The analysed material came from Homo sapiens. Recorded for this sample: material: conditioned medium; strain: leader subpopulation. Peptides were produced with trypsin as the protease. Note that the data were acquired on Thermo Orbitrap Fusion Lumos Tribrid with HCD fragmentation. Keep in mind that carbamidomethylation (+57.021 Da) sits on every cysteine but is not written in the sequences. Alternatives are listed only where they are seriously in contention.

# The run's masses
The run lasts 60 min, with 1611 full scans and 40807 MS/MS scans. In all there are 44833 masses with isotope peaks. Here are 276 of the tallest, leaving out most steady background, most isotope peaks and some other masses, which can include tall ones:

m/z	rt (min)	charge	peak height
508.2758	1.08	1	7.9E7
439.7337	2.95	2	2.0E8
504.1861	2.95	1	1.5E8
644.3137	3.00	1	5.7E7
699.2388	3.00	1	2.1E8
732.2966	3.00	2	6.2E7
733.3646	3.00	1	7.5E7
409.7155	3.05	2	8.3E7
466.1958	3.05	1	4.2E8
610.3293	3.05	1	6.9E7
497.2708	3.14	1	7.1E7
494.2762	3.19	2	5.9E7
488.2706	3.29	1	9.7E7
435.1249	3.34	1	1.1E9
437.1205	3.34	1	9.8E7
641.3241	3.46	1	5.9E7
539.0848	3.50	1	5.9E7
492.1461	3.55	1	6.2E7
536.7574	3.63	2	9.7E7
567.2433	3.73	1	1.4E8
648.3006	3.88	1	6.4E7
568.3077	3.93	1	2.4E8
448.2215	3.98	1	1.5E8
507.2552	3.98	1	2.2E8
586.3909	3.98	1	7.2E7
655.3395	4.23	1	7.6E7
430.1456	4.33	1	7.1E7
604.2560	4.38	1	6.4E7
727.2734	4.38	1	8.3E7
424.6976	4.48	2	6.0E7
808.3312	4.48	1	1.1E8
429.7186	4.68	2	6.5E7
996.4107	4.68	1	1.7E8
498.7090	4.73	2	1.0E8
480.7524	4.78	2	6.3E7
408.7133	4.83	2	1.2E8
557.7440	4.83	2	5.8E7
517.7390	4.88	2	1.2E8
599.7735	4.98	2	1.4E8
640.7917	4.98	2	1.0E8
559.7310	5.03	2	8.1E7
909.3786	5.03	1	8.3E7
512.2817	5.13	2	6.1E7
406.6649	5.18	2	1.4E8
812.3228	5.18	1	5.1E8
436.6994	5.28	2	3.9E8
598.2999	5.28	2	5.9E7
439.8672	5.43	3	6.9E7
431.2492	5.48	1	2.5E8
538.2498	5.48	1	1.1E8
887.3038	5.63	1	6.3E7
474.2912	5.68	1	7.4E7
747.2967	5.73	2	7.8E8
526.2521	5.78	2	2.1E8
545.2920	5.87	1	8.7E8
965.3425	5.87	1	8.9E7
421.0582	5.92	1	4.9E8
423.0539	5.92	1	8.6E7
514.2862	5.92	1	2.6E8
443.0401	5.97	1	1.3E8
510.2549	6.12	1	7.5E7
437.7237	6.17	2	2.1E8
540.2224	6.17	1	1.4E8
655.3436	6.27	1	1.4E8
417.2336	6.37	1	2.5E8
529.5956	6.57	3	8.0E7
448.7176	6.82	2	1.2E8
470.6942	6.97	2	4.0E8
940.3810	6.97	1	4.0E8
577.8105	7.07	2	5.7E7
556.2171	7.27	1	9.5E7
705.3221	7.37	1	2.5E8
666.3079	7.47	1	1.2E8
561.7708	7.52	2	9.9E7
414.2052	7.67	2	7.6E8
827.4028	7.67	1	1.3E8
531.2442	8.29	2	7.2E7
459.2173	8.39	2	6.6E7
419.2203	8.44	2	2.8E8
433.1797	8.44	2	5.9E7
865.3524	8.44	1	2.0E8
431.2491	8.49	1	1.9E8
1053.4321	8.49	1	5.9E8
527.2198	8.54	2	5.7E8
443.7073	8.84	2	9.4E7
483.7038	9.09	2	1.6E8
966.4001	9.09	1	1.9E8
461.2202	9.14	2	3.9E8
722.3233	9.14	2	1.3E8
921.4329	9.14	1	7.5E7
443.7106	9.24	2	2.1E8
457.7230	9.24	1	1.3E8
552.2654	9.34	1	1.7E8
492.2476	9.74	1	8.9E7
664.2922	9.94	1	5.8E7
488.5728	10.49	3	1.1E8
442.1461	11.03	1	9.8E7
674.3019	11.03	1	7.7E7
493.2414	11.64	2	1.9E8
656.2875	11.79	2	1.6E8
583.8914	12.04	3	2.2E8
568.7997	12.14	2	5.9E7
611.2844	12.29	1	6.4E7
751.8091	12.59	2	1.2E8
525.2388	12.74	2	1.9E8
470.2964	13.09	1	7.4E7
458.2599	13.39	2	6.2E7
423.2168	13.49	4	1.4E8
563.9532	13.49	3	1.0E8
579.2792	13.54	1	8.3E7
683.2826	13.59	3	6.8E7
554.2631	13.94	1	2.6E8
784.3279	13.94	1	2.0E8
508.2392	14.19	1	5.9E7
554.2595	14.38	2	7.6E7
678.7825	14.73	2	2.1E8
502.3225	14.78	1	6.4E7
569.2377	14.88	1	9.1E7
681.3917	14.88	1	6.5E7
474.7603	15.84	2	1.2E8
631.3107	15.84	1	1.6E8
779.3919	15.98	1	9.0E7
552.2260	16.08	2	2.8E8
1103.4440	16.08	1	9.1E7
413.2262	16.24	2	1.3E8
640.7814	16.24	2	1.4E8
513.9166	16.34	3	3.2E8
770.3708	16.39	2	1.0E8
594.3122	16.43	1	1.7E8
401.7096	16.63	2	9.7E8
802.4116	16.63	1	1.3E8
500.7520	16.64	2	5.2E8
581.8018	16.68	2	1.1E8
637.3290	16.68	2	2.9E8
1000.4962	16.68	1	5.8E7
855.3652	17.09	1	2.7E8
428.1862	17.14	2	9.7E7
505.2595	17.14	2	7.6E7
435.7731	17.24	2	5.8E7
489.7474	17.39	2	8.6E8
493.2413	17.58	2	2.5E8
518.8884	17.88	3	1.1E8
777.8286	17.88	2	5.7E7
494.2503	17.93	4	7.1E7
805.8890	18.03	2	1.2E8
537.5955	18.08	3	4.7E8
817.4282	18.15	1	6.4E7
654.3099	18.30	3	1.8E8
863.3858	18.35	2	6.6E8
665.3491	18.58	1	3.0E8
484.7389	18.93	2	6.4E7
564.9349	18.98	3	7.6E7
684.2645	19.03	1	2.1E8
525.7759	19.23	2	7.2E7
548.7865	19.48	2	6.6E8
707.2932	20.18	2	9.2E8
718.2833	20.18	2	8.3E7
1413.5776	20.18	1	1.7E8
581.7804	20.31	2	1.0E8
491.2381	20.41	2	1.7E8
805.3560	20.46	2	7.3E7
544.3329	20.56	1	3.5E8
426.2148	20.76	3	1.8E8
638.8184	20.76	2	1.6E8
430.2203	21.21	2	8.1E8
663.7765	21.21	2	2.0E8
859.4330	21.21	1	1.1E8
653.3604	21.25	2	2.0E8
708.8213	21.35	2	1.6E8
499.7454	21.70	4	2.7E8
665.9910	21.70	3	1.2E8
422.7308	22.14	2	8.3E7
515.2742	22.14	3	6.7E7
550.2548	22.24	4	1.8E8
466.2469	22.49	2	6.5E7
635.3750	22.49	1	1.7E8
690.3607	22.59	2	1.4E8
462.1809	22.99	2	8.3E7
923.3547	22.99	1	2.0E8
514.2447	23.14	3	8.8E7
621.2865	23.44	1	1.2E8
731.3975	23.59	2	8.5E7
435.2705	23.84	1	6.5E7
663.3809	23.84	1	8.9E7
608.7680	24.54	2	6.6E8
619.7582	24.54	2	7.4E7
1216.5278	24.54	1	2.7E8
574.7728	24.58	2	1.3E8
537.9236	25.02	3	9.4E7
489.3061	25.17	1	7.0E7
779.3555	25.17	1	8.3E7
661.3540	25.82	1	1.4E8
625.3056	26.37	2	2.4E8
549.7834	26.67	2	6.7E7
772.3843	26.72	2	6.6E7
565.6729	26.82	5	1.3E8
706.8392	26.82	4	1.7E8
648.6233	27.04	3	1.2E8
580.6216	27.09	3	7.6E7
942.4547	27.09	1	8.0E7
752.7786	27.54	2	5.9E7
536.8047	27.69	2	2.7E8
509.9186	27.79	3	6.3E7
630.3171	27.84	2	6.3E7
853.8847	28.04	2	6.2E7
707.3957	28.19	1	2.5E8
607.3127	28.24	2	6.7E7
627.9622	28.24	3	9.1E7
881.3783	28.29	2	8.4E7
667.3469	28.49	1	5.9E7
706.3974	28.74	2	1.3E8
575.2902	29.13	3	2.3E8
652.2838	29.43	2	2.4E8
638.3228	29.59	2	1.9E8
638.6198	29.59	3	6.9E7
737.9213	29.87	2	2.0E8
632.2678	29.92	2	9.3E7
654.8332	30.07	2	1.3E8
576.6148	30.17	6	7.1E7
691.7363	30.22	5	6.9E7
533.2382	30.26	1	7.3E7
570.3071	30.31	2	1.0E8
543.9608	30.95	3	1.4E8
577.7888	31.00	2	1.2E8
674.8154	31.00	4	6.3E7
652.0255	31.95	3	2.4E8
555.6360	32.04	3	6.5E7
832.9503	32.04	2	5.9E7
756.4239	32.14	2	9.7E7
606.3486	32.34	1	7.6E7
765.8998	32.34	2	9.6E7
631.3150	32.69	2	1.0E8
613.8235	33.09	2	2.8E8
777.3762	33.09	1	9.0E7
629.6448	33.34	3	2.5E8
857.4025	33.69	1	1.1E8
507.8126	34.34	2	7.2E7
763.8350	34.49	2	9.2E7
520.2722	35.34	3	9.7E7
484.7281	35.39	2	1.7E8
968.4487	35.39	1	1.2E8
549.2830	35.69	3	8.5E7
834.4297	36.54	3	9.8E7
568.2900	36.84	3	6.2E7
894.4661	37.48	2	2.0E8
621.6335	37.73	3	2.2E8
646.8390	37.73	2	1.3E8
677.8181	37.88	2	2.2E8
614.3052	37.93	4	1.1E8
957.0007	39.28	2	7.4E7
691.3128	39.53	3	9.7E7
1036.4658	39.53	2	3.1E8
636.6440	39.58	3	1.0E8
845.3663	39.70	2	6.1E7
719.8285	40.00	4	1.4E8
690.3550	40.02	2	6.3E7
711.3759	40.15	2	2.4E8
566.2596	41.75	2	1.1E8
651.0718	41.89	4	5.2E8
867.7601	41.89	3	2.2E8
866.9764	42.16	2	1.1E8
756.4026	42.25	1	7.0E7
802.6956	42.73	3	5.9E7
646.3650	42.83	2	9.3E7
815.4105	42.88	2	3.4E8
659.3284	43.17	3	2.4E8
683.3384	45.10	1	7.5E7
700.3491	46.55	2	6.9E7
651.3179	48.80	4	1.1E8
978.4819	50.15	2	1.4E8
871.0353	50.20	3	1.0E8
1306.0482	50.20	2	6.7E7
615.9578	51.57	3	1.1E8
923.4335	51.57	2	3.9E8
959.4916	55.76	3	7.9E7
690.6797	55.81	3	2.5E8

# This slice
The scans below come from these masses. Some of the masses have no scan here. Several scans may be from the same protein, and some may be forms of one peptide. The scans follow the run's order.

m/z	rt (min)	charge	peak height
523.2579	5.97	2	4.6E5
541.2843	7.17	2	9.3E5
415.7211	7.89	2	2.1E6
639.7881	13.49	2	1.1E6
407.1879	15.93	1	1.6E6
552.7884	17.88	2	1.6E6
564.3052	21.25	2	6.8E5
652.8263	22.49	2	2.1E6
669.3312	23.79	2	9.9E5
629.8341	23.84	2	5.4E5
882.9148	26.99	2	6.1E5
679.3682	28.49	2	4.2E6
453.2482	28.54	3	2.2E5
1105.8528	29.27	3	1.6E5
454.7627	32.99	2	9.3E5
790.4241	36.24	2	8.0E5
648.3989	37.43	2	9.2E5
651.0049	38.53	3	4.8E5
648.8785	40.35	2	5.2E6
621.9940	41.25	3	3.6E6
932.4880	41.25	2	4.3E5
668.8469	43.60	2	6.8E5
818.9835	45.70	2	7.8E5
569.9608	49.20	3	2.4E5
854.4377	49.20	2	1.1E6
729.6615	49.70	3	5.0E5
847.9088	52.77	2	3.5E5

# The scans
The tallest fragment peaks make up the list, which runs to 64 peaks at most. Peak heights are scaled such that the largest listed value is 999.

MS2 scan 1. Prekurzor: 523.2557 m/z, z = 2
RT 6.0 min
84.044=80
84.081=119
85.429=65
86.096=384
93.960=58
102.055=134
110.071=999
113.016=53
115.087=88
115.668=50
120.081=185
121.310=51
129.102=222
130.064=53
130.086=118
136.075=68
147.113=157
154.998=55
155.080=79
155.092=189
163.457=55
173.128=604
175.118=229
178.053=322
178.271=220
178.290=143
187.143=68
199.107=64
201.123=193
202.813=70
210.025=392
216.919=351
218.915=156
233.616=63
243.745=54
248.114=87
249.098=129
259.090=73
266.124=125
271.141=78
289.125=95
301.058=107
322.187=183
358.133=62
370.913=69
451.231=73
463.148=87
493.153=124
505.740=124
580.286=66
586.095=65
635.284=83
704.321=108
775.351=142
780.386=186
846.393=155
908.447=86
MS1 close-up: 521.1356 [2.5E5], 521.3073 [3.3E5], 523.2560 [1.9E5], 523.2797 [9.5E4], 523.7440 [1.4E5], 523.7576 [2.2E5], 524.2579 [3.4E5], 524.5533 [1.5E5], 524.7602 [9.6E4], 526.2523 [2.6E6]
What each peak is:
175.118: y1 +R
322.187: y2 +F
451.231: y3 +E
780.386: y6 +SIE
908.447: y7 +Q
266.124: b2 +HQ
248.114: b2-H2O
249.098: b2-NH3
84.044: imm E-H2O
86.096: imm L/I
102.055: imm E
110.071: imm H
120.081: imm F
Candidate: HQSIEEFR (98%)

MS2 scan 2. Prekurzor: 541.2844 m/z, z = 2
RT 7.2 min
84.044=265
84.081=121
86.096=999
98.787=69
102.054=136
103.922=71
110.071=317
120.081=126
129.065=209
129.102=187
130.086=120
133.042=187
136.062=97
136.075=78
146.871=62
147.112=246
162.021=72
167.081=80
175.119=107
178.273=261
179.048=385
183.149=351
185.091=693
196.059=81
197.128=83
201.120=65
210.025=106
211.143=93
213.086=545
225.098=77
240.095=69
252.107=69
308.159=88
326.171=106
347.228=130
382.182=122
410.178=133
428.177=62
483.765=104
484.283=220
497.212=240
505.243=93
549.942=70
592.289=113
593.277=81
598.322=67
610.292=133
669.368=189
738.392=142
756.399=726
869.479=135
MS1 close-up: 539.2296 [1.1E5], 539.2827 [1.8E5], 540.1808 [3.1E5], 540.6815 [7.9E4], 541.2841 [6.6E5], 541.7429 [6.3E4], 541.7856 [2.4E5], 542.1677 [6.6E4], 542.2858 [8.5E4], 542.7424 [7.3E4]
What each peak is:
147.112: y1 +K
347.228: y3 +SL
484.283: y4 +H
598.322: y5 +N
669.368: y6 +A
756.399: y7 +S
869.479: y8 +L
483.765: y9²⁺ +P
213.086: b2 +DP
326.171: b3 +L
129.102: y1-H2O
130.086: y1-NH3
738.392: y7-H2O
308.159: b3-H2O
185.091: a2
183.149: int(PL-CO)
211.143: int(PL)
225.098: int(HS)
252.107: int(NH)
410.178: int(SANH)
84.081: imm K-NH3
86.096: imm L/I
110.071: imm H
Candidate: DPLSANHSLK (99%)

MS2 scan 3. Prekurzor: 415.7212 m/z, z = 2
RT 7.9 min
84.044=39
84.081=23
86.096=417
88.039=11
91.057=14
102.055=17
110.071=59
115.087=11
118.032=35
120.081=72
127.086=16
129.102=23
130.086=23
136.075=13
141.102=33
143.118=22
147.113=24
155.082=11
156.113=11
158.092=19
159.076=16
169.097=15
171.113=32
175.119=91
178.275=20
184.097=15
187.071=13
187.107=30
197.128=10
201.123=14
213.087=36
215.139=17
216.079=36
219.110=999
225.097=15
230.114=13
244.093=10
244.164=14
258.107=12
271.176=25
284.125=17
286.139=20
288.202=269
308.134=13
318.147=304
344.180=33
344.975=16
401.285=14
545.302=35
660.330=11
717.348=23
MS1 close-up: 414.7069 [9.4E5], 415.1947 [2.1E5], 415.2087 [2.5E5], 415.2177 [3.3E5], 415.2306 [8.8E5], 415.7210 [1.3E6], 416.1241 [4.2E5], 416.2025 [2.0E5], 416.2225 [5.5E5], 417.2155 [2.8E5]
What each peak is:
175.119: y1 +R
288.202: y2 +I
545.302: y5 +AAD
660.330: y6 +D
717.348: y7 +G
171.113: b2 +LG
286.139: b3 +D
158.092: y1-NH3
271.176: y2-NH3
143.118: a2
244.093: int(GDA)
258.107: int(DAA)
86.096: imm L/I
88.039: imm D
Candidate: LGDAADIR (98%)

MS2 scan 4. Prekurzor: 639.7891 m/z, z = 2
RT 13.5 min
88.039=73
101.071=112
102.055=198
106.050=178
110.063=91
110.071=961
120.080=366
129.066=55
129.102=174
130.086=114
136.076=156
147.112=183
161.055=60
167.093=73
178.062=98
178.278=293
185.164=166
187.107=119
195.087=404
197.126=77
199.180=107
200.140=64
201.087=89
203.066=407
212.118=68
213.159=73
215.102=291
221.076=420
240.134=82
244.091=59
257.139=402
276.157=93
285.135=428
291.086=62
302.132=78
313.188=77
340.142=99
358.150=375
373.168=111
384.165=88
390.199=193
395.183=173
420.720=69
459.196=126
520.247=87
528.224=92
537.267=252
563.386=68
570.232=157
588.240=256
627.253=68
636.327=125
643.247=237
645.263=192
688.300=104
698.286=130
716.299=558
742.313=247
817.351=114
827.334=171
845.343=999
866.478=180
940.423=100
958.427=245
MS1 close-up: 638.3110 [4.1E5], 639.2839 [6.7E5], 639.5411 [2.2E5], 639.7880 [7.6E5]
What each peak is:
147.112: y1 +K
276.157: y2 +E
390.199: y3 +N
537.267: y4 +F
636.327: y5 +V
285.135: b2 +HF
528.224: b4 +QD
643.247: b5 +D
742.313: b6 +V
129.102: y1-H2O
130.086: y1-NH3
373.168: y3-NH3
520.247: y4-NH3
395.183: b3-H2O
257.139: a2
88.039: imm D
101.071: imm Q
102.055: imm E
110.071: imm H
120.080: imm F
Candidate: HFQDDVFNEK (99%)

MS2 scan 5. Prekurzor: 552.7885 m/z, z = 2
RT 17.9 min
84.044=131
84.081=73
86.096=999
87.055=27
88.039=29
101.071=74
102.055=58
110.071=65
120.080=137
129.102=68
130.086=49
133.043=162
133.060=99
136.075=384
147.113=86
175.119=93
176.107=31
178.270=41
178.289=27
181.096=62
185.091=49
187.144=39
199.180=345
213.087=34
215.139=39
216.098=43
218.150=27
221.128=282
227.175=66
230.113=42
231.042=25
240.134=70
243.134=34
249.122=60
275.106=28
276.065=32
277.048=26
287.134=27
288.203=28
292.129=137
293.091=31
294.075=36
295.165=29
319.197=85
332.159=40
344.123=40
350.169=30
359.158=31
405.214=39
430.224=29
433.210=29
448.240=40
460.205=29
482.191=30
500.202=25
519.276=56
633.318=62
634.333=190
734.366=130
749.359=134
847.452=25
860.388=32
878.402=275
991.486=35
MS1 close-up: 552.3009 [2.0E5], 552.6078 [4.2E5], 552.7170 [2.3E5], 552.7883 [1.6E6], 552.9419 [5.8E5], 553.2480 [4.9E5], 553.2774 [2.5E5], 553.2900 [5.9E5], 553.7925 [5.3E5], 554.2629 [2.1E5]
What each peak is:
175.119: y1 +R
288.203: y2 +L
634.333: y5 +SCV
749.359: y6 +D
878.402: y7 +E
991.486: y8 +I
227.175: b2 +II
860.388: y7-H2O
199.180: a2
84.044: imm E-H2O
86.096: imm L/I
88.039: imm D
102.055: imm E
133.043: imm C(cam)
Candidate: IIEDSCVLR (99%)

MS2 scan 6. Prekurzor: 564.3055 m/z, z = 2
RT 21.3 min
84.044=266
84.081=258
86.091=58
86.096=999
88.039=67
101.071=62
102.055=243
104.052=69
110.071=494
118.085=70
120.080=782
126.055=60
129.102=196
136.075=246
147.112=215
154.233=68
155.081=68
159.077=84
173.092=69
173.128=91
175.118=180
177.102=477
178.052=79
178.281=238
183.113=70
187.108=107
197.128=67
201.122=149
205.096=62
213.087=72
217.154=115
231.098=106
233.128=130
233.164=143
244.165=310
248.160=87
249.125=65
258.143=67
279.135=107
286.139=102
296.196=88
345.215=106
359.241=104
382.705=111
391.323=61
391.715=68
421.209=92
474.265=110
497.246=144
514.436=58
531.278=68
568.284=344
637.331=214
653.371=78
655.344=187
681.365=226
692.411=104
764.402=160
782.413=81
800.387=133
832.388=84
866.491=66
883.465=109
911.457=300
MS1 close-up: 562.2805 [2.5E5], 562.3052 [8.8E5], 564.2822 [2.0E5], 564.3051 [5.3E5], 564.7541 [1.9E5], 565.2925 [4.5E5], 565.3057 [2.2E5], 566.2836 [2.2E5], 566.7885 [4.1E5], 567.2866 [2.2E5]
What each peak is:
118.085: y1 +V
217.154: y2 +V
497.246: b4
568.284: b5 +A
681.365: b6 +I
782.413: b7 +T
391.715: b7²⁺
911.457: b8 +E
764.402: b7-H2O
382.705: b7-H2O²⁺
653.371: a6
883.465: a8
84.044: imm E-H2O
86.096: imm L/I
102.055: imm E
Candidate: RNPEAITEVV (99%)

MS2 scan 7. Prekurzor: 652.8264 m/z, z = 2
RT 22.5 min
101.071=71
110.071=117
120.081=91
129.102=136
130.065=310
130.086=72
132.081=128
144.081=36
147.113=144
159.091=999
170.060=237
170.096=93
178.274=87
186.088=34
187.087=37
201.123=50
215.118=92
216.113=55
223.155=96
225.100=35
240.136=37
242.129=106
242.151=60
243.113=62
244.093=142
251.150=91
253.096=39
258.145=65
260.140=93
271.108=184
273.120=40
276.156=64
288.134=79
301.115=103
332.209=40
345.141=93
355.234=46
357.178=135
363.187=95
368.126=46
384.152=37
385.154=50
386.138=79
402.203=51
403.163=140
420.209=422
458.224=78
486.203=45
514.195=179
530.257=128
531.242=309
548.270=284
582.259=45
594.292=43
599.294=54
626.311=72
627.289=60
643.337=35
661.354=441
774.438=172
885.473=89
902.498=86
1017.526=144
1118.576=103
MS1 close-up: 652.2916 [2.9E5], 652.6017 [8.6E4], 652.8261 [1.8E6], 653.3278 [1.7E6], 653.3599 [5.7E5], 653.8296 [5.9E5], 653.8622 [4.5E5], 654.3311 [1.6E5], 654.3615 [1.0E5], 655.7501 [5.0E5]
What each peak is:
147.113: y1 +K
276.156: y2 +E
363.187: y3 +S
420.209: y4 +G
548.270: y5 +Q
661.354: y6 +L
774.438: y7 +L
902.498: y8 +Q
1017.526: y9 +D
1118.576: y10 +T
288.134: b2 +WT
403.163: b3 +D
129.102: y1-H2O
130.086: y1-NH3
258.145: y2-H2O
402.203: y4-H2O
530.257: y5-H2O
531.242: y5-NH3
643.337: y6-H2O
885.473: y8-NH3
385.154: b3-H2O
514.195: b4-NH3
260.140: a2
186.088: int(QG)
242.151: int(QL)
244.093: int(DQ)
273.120: int(QGS)
345.141: int(TDQ)
355.234: int(QLL)
357.178: int(DQL)
458.224: int(TDQL)
101.071: imm Q
159.091: imm W
Candidate: WTDQLLQGSEK (99%)

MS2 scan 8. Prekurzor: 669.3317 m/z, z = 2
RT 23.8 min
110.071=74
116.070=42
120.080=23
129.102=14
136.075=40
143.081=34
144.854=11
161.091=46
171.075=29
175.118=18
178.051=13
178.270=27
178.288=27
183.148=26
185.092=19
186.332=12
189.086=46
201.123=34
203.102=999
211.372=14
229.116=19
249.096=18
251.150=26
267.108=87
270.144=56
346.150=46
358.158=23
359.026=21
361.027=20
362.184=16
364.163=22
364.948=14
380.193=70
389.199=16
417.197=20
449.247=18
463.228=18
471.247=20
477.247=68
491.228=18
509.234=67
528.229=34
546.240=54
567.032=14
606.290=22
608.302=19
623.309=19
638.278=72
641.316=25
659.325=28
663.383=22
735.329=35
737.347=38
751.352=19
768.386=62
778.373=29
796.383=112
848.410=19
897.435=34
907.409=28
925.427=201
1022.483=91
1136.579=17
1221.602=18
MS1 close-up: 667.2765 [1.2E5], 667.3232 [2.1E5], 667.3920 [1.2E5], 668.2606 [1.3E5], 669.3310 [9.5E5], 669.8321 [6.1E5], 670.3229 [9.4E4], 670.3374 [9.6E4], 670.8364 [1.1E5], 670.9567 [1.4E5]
What each peak is:
203.102: y2 +PS
189.086: b2 +ST
417.197: b4 +VE
546.240: b5 +E
659.325: b6 +L
796.383: b7 +H
925.427: b8 +E
1022.483: b9 +P
185.092: y2-H2O
171.075: b2-H2O
270.144: b3-H2O
528.229: b5-H2O
641.316: b6-H2O
778.373: b7-H2O
907.409: b8-H2O
161.091: a2
768.386: a7
897.435: a8
201.123: int(TV)
229.116: int(VE)
249.096: int(HE-H2O)
251.150: int(LH)
267.108: int(HE)
346.150: int(HEP-H2O)
358.158: int(VEE)
362.184: int(ELH-H2O)
364.163: int(HEP)
380.193: int(ELH)
471.247: int(VEEL)
477.247: int(LHEP)
509.234: int(EELH)
110.071: imm H
Candidate: STVEELHEPIPS (99%)

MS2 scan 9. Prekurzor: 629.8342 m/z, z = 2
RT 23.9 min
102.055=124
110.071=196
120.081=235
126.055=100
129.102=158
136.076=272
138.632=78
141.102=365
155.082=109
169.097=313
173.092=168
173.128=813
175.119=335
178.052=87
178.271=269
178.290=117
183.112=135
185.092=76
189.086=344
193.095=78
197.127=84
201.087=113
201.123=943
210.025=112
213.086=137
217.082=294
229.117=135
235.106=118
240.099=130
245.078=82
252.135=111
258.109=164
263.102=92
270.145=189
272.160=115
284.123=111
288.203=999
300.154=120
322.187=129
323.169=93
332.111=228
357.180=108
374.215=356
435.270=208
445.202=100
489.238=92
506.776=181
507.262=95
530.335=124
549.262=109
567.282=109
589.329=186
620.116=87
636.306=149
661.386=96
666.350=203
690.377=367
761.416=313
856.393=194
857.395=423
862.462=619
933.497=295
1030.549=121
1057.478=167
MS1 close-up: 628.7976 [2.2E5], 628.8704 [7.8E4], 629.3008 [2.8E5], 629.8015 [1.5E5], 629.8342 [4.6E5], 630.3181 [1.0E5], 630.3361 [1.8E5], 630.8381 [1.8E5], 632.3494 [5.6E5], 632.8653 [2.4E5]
What each peak is:
175.119: y1 +R
288.203: y2 +L
589.329: y5 +SVD
690.377: y6 +T
761.416: y7 +A
862.462: y8 +T
933.497: y9 +A
1030.549: y10 +P
229.117: b2 +ID
506.776: y10-H2O²⁺
507.262: y10-NH3²⁺
201.123: a2
252.135: int(PAT-H2O)
270.145: int(PAT)
284.123: int(DPA)
Candidate: IDPATATSVDLR (99%)

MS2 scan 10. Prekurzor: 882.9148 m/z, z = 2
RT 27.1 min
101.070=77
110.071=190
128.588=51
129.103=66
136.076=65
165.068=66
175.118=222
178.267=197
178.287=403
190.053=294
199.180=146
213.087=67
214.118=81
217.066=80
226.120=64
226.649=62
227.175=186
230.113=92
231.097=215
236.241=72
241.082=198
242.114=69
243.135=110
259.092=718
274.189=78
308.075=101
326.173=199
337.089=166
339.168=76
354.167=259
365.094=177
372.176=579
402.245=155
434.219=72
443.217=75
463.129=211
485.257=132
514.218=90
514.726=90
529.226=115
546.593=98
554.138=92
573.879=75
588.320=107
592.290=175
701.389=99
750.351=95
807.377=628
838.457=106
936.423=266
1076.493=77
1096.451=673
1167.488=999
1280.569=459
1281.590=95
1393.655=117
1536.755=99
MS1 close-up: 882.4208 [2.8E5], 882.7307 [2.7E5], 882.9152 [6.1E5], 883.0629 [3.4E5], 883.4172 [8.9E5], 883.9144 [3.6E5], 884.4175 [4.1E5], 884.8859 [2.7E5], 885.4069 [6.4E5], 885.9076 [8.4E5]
What each peak is:
175.118: y1 +R
274.189: y2 +V
434.219: y3 +C
592.290: y5 +GT
750.351: y7 +GT
807.377: y8 +G
936.423: y9 +E
1096.451: y10 +C
1167.488: y11 +A
1280.569: y12 +L
1393.655: y13 +L
259.092: b2 +EE
372.176: b3 +I
485.257: b4 +L
241.082: b2-H2O
354.167: b3-H2O
231.097: a2
199.180: int(IL-CO)
227.175: int(IL)
243.135: int(EI)
Candidate: EEILLACEGGTGTCVR (99%)

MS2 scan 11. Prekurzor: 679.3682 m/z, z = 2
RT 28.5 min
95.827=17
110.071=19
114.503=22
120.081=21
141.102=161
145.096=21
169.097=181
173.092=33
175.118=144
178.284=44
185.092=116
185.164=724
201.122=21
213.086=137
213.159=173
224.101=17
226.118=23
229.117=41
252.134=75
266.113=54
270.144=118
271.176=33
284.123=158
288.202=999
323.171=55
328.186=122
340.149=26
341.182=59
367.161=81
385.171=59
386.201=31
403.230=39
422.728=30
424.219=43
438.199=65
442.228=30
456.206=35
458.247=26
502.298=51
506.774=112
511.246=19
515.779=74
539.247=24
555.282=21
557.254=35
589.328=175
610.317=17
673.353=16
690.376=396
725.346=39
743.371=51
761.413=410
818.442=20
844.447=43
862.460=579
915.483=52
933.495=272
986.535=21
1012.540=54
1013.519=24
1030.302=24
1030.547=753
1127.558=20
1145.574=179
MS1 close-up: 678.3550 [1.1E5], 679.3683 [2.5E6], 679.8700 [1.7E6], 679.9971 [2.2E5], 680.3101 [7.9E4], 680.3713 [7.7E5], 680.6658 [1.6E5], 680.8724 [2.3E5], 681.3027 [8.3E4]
Relative to scan 9, this peptide measures about 99.07 Da heavier. Recurring here: that scan's y1, y2, y5, y6, y7, y8, y9 and y10. Shifted by that mass: scan 9's b2 to 328.186 (b3 here).
What each peak is:
175.118: y1 +R
288.202: y2 +L
403.230: y3 +D
502.298: y4 +V
589.328: y5 +S
690.376: y6 +T
761.413: y7 +A
862.460: y8 +T
933.495: y9 +A
1030.547: y10 +P
515.779: y10²⁺
1145.574: y11 +D
213.159: b2 +VI
328.186: b3 +D
271.176: y2-NH3
386.201: y3-NH3
673.353: y6-NH3
844.447: y8-H2O
422.728: y8-H2O²⁺
915.483: y9-H2O
458.247: y9-H2O²⁺
1012.540: y10-H2O
1013.519: y10-NH3
506.774: y10-H2O²⁺
1127.558: y11-H2O
185.164: a2
141.102: int(PA-CO)
145.096: int(AT-CO)
169.097: int(PA)
173.092: int(AT)
185.092: int(DP-CO)
201.122: int(ID-CO)
213.086: int(DP)
229.117: int(ID)
252.134: int(PAT-H2O)
270.144: int(PAT)
284.123: int(DPA)
341.182: int(PATA)
385.171: int(DPAT)
442.228: int(PATAT)
Candidate: VIDPATATSVDLR (99%)

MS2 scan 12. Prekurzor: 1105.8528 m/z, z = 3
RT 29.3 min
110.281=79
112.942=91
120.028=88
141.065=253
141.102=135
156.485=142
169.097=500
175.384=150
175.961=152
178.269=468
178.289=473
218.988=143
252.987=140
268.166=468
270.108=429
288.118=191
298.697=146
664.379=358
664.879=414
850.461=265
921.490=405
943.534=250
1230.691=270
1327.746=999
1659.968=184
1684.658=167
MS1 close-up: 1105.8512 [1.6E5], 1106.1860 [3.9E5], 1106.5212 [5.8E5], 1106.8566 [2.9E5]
What each peak is:
850.461: y7
921.490: y8 +A
1230.691: y11 +PVI
1327.746: y12 +P
664.379: y12²⁺
288.118: b3 +GTE
141.065: b2-H2O
270.108: b3-H2O
141.102: int(AP-CO)
169.097: int(AP)
268.166: int(PAV)
664.879: y12²⁺ 13C
Candidate: GTEAPAVVTEEEDDDEETAPPVIAPRPDHTK (60%); something else (40%)

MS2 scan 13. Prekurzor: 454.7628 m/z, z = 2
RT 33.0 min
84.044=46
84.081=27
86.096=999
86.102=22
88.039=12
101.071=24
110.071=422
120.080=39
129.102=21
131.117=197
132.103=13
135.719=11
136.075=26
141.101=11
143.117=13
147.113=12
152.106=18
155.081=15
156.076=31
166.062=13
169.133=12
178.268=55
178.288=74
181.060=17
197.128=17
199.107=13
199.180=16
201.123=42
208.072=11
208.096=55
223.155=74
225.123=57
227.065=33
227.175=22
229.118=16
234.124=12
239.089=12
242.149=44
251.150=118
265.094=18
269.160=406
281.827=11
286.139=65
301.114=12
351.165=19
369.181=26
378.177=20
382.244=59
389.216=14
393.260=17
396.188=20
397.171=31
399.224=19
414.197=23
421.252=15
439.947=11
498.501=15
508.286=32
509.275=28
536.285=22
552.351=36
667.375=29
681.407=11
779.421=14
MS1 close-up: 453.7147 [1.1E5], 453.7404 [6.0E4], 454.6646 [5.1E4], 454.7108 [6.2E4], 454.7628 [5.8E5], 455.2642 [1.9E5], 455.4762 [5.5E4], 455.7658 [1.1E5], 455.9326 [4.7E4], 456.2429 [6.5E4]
What each peak is:
132.103: y1 +I
269.160: y2 +H
382.244: y3 +L
552.351: y5 +GL
667.375: y6 +D
242.149: b2 +LQ
414.197: b4 +DG
389.216: b7²⁺ +LLH
251.150: y2-H2O
225.123: b2-NH3
396.188: b4-H2O
397.171: b4-NH3
509.275: b5-H2O
199.180: int(LL-CO)
227.175: int(LL)
286.139: int(DGL)
301.114: int(QDG)
399.224: int(DGLL)
421.252: int(GLLH)
84.044: imm Q-NH3
86.096: imm L/I
88.039: imm D
101.071: imm Q
110.071: imm H
Candidate: LQDGLLHI (98%)

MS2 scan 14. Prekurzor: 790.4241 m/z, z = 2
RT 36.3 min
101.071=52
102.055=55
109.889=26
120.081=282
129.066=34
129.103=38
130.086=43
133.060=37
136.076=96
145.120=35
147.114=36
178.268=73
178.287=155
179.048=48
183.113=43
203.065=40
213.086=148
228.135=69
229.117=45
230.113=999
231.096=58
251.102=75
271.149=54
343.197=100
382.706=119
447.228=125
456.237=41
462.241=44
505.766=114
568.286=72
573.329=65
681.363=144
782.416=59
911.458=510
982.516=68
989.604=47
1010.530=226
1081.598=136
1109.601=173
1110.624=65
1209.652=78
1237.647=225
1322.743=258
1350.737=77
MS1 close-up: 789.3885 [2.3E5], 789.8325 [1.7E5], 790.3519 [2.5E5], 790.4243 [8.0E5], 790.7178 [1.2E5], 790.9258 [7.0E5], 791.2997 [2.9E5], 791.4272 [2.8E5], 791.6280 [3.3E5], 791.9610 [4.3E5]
Against scan 6, the neutral mass is about 452.24 Da heavier. Shared peaks include that scan's b5, b6, b7 and b8.
What each peak is:
133.060: y1 +N
230.113: y2 +P
343.197: y3 +L
271.149: b2 +RN
568.286: b5 +PEA
681.363: b6 +I
782.416: b7 +T
911.458: b8 +E
456.237: b8²⁺
1010.530: b9 +V
505.766: b9²⁺
1109.601: b10 +V
1237.647: b11 +Q
1350.737: b12 +L
213.086: y2-NH3
382.706: b7-H2O²⁺
447.228: b8-H2O²⁺
1081.598: a10
1209.652: a11
1322.743: a12
228.135: int(VQ)
229.117: int(EV)
231.096: int(TE)
101.071: imm Q
102.055: imm E
Candidate: RNPEAITEVVQLPN (99%)

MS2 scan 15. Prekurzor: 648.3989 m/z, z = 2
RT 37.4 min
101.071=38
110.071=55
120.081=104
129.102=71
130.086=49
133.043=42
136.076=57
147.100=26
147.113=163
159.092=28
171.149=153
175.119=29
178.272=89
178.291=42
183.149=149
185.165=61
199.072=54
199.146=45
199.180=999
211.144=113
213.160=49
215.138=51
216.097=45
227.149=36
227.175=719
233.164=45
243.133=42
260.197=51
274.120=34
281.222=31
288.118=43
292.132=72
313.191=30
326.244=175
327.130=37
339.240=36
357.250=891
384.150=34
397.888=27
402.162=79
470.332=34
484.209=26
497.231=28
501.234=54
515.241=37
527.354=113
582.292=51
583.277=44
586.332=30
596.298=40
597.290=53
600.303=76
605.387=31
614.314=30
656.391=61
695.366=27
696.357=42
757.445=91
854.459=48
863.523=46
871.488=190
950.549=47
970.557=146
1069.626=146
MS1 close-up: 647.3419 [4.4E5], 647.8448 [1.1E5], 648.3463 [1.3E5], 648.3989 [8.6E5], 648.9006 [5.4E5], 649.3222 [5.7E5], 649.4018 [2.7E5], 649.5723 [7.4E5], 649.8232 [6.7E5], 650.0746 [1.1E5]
What each peak is:
147.113: y1 +K
260.197: y2 +I
357.250: y3 +P
470.332: y4 +I
527.354: y5 +G
656.391: y6 +E
757.445: y7 +T
871.488: y8 +N
970.557: y9 +V
1069.626: y10 +V
227.175: b2 +II
326.244: b3 +V
129.102: y1-H2O
130.086: y1-NH3
339.240: y3-H2O
854.459: y8-NH3
199.180: a2
171.149: int(VV-CO)
183.149: int(IP-CO)
185.165: int(IV-CO)
199.146: int(VV)
211.144: int(IP)
213.160: int(IV)
216.097: int(NT)
288.118: int(TEG)
402.162: int(NTEG)
Candidate: IIVVNTEGIPIK (99%)

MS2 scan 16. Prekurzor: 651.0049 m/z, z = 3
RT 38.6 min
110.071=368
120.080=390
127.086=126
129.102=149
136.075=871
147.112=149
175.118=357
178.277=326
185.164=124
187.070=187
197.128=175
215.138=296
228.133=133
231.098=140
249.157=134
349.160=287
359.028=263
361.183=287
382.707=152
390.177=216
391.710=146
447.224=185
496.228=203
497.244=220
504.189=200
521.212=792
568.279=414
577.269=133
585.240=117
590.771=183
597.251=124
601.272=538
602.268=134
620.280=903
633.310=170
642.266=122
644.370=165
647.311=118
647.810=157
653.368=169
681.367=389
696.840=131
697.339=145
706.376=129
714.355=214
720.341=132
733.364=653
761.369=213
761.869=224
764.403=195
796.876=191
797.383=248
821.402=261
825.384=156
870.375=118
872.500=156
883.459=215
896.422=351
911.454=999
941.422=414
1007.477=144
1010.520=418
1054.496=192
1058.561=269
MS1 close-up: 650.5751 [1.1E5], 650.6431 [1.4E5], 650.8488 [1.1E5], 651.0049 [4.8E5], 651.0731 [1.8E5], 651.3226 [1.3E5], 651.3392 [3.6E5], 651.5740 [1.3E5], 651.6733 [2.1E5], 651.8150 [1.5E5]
Compared with scan 14, this peptide measures about 371.16 Da heavier. Shared peaks include scan 14's b5, b6, b8 and b9. Shifted by that mass: that scan's y2 to 601.272 (y5 here), y3 to 714.355 (y6 here).
What each peak is:
390.177: y3 +HFS
601.272: y5 +PN
714.355: y6 +L
497.244: b4
568.279: b5 +A
681.367: b6 +I
391.710: b7²⁺ +T
911.454: b8 +E
1010.520: b9 +V
825.384: y7-NH3
764.403: b7-H2O
382.707: b7-H2O²⁺
447.224: b8-H2O²⁺
653.368: a6
883.459: a8
349.160: int(PNH)
496.228: int(PNHF)
110.071: imm H
120.080: imm F
Candidate: RNPEAITEVVQLPNHFS (99%)

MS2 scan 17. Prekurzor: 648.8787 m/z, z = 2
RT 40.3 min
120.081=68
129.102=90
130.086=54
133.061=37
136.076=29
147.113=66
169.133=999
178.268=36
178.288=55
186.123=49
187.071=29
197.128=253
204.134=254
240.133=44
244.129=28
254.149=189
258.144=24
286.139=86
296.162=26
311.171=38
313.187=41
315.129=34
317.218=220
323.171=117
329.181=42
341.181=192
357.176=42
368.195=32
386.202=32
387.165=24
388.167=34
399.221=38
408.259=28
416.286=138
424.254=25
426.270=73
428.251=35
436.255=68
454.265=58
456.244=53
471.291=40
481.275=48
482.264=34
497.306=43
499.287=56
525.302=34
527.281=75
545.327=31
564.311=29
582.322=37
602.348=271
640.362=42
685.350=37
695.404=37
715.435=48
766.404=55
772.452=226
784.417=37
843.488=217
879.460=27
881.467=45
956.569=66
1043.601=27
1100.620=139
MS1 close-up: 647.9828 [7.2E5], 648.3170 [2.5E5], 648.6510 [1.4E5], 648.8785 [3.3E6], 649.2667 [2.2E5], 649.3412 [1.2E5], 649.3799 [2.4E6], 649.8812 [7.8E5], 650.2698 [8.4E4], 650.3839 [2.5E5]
What each peak is:
147.113: y1 +K
204.134: y2 +G
317.218: y3 +L
416.286: y4 +V
545.327: y5 +E
602.348: y6 +G
715.435: y7 +I
772.452: y8 +G
843.488: y9 +A
956.569: y10 +L
1043.601: y11 +S
1100.620: y12 +G
197.128: b2 +PV
254.149: b3 +G
341.181: b4 +S
454.265: b5 +L
525.302: b6 +A
582.322: b7 +G
695.404: b8 +I
881.467: b10 +GE
129.102: y1-H2O
130.086: y1-NH3
186.123: y2-H2O
323.171: b4-H2O
436.255: b5-H2O
564.311: b7-H2O
169.133: a2
313.187: a4
426.270: a5
497.306: a6
640.362: prec-NH3²⁺
187.071: int(GE)
240.133: int(GSL-H2O)
244.129: int(VGS)
258.144: int(GSL)
286.139: int(GEV)
329.181: int(GSLA)
357.176: int(GIGE)
399.221: int(IGEV)
Candidate: PVGSLAGIGEVLGK (99%)

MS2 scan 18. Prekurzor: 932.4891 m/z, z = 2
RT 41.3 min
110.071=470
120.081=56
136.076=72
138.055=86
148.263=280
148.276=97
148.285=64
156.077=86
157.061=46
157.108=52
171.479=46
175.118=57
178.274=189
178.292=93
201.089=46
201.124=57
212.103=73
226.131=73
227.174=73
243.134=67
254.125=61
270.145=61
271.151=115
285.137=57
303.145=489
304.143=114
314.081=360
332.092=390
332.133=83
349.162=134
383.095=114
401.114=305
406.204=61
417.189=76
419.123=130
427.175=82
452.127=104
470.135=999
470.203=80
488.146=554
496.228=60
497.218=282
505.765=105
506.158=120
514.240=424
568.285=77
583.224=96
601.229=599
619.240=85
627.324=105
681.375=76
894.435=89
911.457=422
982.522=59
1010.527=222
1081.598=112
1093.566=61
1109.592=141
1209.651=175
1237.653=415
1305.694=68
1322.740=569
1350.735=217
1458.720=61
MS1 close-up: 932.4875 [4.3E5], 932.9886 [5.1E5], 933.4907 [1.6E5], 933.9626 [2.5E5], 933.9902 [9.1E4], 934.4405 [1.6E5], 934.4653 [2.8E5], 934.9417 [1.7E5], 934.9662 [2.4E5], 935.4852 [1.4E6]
Relative to scan 16, the neutral mass is about 87.03 Da lighter. Recurring here: that scan's b5, b8 and b9. Moved by the same mass: that scan's y3 to 303.145 (y2 here), y5 to 514.240 (y4 here), y6 to 627.324 (y5 here).
What each peak is:
303.145: y2 +HF
417.189: y3 +N
514.240: y4 +P
627.324: y5 +L
271.151: b2 +RN
568.285: b5 +PEA
911.457: b8 +ITE
1010.527: b9 +V
505.765: b9²⁺
1109.592: b10 +V
1237.653: b11 +Q
1350.735: b12 +L
285.137: y2-H2O
496.228: y4-H2O
497.218: y4-NH3
254.125: b2-NH3
894.435: b8-NH3
1081.598: a10
1209.651: a11
1322.740: a12
349.162: int(PNH)
110.071: imm H
120.081: imm F
Candidate: RNPEAITEVVQLPNHF (99%)

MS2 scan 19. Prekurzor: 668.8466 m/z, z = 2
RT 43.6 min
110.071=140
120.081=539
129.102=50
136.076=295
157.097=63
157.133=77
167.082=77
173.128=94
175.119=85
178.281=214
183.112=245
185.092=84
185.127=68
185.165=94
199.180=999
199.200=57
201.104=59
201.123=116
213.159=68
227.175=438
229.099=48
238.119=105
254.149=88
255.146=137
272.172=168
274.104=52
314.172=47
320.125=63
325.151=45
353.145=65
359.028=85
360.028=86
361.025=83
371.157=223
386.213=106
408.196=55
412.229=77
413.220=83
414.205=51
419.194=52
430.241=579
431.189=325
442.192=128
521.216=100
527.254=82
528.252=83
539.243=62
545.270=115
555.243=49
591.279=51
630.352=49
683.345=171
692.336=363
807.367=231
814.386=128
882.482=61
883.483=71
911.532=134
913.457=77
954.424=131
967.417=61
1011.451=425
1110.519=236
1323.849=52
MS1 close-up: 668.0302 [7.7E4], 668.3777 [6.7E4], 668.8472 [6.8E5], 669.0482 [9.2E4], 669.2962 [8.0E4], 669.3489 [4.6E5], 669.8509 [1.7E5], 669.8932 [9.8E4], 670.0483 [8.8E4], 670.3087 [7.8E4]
What each peak is:
175.119: y1 +R
272.172: y2 +P
430.241: y4 +GT
545.270: y5 +D
692.336: y6 +F
807.367: y7 +D
954.424: y8 +F
1011.451: y9 +G
1110.519: y10 +V
227.175: b2 +LI
255.146: y2-NH3
412.229: y4-H2O
413.220: y4-NH3
527.254: y5-H2O
199.180: a2
129.102: int(VG-CO)
157.097: int(VG)
185.165: int(IV-CO)
213.159: int(IV)
274.104: int(DGT)
320.125: int(GFD)
371.157: int(DGTP)
419.194: int(VGFD)
120.081: imm F
Candidate: LIVGFDFDGTPR (99%)

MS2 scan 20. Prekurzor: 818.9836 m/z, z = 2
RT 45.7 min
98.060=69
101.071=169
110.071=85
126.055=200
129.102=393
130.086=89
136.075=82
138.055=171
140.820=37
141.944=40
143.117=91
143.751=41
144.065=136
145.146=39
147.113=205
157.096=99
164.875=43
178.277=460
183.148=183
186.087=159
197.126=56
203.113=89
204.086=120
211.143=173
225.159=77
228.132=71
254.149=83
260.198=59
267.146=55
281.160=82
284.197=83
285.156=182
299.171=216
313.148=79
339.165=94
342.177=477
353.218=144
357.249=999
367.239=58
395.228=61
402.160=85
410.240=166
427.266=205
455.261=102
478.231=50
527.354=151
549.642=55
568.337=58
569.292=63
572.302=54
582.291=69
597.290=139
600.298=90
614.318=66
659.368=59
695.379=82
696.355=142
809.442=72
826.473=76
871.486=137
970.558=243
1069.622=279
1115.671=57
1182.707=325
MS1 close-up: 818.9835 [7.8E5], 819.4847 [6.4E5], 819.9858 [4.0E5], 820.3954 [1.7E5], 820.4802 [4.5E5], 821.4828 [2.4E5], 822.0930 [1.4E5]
Relative to scan 15, the neutral mass is about 341.17 Da heavier. The peaks in common include that scan's y1, y2, y3, y5, y8, y9 and y10.
What each peak is:
147.113: y1 +K
260.198: y2 +I
357.249: y3 +P
527.354: y5 +GI
871.486: y8 +NTE
970.558: y9 +V
1069.622: y10 +V
1182.707: y11 +I
157.096: b2 +GV
285.156: b3 +Q
342.177: b4 +G
455.261: b5 +I
130.086: y1-NH3
267.146: b3-H2O
129.102: a2
427.266: a5
183.148: int(IP-CO)
186.087: int(QG)
211.143: int(IP)
228.132: int(VQ)
284.197: int(GII)
299.171: int(QGI)
402.160: int(NTEG)
101.071: imm Q
Candidate: GVQGIIVVNTEGIPIK (99%)

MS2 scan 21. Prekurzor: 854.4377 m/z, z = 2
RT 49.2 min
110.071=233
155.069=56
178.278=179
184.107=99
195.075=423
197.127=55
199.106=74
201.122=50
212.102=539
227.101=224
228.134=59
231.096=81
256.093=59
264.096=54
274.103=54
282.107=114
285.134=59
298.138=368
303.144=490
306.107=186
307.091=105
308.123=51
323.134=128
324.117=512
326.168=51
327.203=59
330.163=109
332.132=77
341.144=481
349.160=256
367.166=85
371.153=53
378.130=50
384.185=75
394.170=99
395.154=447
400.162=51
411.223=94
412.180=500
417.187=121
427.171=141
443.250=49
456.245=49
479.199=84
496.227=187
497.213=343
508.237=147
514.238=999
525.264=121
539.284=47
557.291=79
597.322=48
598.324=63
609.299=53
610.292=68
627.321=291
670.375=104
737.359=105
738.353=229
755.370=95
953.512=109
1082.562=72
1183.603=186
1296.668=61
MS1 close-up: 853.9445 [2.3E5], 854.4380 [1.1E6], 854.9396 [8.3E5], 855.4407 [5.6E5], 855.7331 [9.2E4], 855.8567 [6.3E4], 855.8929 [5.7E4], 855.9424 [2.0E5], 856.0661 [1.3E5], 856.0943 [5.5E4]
Relative to scan 18, the neutral mass is about 156.10 Da lighter. Shared peaks include scan 18's y2, y3, y4 and y5. Moved by the same mass: that scan's b5 to 412.180 (b4 here).
What each peak is:
303.144: y2 +HF
417.187: y3 +N
514.238: y4 +P
627.321: y5 +L
953.512: y8 +VVQ
1082.562: y9 +E
1183.603: y10 +T
212.102: b2 +NP
341.144: b3 +E
412.180: b4 +A
525.264: b5 +I
285.134: y2-H2O
400.162: y3-NH3
496.227: y4-H2O
497.213: y4-NH3
610.292: y5-NH3
738.353: y6-NH3
195.075: b2-NH3
323.134: b3-H2O
324.117: b3-NH3
394.170: b4-H2O
395.154: b4-NH3
508.237: b5-NH3
184.107: a2
384.185: a4
199.106: int(PE-CO)
227.101: int(PE)
228.134: int(VQ)
231.096: int(TE)
298.138: int(PEA)
327.203: int(VVQ)
330.163: int(TEV)
349.160: int(PNH)
411.223: int(PEAI)
443.250: int(ITEV)
456.245: int(EVVQ)
110.071: imm H
Candidate: NPEAITEVVQLPNHF (99%)

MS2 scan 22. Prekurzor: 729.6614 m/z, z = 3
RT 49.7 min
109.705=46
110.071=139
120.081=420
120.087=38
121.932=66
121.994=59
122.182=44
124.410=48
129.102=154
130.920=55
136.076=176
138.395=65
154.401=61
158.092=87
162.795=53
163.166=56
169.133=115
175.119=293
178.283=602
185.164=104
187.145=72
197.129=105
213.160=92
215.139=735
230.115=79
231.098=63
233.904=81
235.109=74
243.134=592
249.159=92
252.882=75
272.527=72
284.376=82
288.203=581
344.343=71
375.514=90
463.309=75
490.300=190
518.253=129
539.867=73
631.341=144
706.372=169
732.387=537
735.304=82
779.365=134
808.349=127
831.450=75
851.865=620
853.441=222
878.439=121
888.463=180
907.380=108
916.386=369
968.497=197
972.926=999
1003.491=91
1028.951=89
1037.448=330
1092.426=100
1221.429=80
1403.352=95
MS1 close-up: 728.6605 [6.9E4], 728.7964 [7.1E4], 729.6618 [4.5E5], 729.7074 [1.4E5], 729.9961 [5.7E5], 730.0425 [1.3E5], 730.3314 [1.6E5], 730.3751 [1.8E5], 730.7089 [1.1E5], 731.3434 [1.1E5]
What each peak is:
175.119: y1 +R
490.300: y4 +TLT
706.372: y6 +SE
853.441: y7 +F
808.349: y13²⁺
851.865: y14²⁺ +S
916.386: y15²⁺ +E
972.926: y16²⁺ +I
1037.448: y17²⁺ +E
243.134: b2 +IE
158.092: y1-NH3
907.380: y15-H2O²⁺
215.139: a2
231.098: int(ET)
235.109: int(SF)
120.081: imm F
136.076: imm Y
Candidate: IEIESFYEGEDFSETLTR + a sodium ion in place of a proton (+21.982 Da) (site open) (90%)

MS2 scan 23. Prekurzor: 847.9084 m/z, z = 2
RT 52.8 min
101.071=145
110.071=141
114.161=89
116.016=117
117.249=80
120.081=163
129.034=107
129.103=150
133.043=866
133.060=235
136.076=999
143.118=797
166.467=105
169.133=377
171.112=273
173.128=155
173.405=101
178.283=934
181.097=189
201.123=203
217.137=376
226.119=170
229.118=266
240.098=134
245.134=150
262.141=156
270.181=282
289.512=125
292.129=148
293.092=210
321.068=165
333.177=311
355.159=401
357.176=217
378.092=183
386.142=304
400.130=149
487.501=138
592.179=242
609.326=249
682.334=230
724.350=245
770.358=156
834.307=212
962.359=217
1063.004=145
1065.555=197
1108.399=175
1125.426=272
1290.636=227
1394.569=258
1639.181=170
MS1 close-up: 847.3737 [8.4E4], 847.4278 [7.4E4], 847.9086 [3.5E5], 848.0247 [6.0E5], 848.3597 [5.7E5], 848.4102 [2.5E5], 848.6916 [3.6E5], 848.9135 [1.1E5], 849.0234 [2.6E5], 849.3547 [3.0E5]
What each peak is:
262.141: y2 +DK
333.177: y3 +A
609.326: y5 +YI
724.350: y6 +D
1065.555: y9 +EIV
1290.636: y11 +PQ
245.134: b2 +LM
129.103: y1-H2O
217.137: a2
355.159: int(PQE)
101.071: imm Q
133.043: imm C(cam)
136.076: imm Y
Candidate: LMCPQEIVDYIADK (99%)

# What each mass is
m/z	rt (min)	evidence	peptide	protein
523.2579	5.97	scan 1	HQSIEEFR	PLEC
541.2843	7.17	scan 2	DPLSANHSLK	PAK2
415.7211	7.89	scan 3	LGDAADIR	TIMP1
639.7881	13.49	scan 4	HFQDDVFNEK	NAMPT
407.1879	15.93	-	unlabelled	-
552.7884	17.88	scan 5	IIEDSCVLR	CCT3
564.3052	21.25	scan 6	RNPEAITEVV	STC1
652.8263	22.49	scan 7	WTDQLLQGSEK	TIMP1
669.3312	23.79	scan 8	STVEELHEPIPS	TWSG1
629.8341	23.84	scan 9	IDPATATSVDLR	CCT4
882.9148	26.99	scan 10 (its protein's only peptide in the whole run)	EEILLACEGGTGTCVR	ADISSP (rests on one peptide)
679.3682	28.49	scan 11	VIDPATATSVDLR	CCT4
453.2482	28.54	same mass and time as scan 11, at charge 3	VIDPATATSVDLR	CCT4
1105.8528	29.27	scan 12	GTEAPAVVTEEEDDDEETAPPVIAPRPDHTK (uncertain)	PAK2, if the peptide is right
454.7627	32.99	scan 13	LQDGLLHI	TIMP1
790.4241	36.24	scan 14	RNPEAITEVVQLPN	STC1
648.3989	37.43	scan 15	IIVVNTEGIPIK	DYNLRB1
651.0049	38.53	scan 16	RNPEAITEVVQLPNHFS	STC1
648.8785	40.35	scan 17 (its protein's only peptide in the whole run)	PVGSLAGIGEVLGK	BANF1 (rests on one peptide)
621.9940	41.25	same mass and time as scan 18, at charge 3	RNPEAITEVVQLPNHF	STC1
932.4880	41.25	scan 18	RNPEAITEVVQLPNHF	STC1
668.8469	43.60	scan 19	LIVGFDFDGTPR	PSMA7
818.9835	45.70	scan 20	GVQGIIVVNTEGIPIK	DYNLRB1
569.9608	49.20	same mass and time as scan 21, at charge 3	NPEAITEVVQLPNHF	STC1
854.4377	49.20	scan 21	NPEAITEVVQLPNHF	STC1
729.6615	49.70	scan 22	IEIESFYEGEDFSETLTR with a sodium ion in place of a proton (+21.982 Da); the site is not settled	HSPA5
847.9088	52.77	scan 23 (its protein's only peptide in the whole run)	LMCPQEIVDYIADK	NDUFAB1 (rests on one peptide)

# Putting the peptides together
- Scans 3, 7 and 13: 3 peptides of Metalloproteinase inhibitor 1 (TIMP1, P01033). These scans cover residues 75-82, 112-119 and 170-180 of its 207 residues.
- Scans 6, 14, 16, 18 and 21: 5 peptides of Stanniocalcin-1 (STC1, P52823). These scans cover residues 140-156 of its 247 residues.
- Scans 9 and 11: 2 peptides of T-complex protein 1 subunit delta (CCT4, P50991). These scans cover residues 194-206 of its 539 residues.
- Scans 15 and 20: 2 peptides of Dynein light chain roadblock-type 1 (DYNLRB1, Q9NP97). These scans cover residues 16-31 of its 96 residues.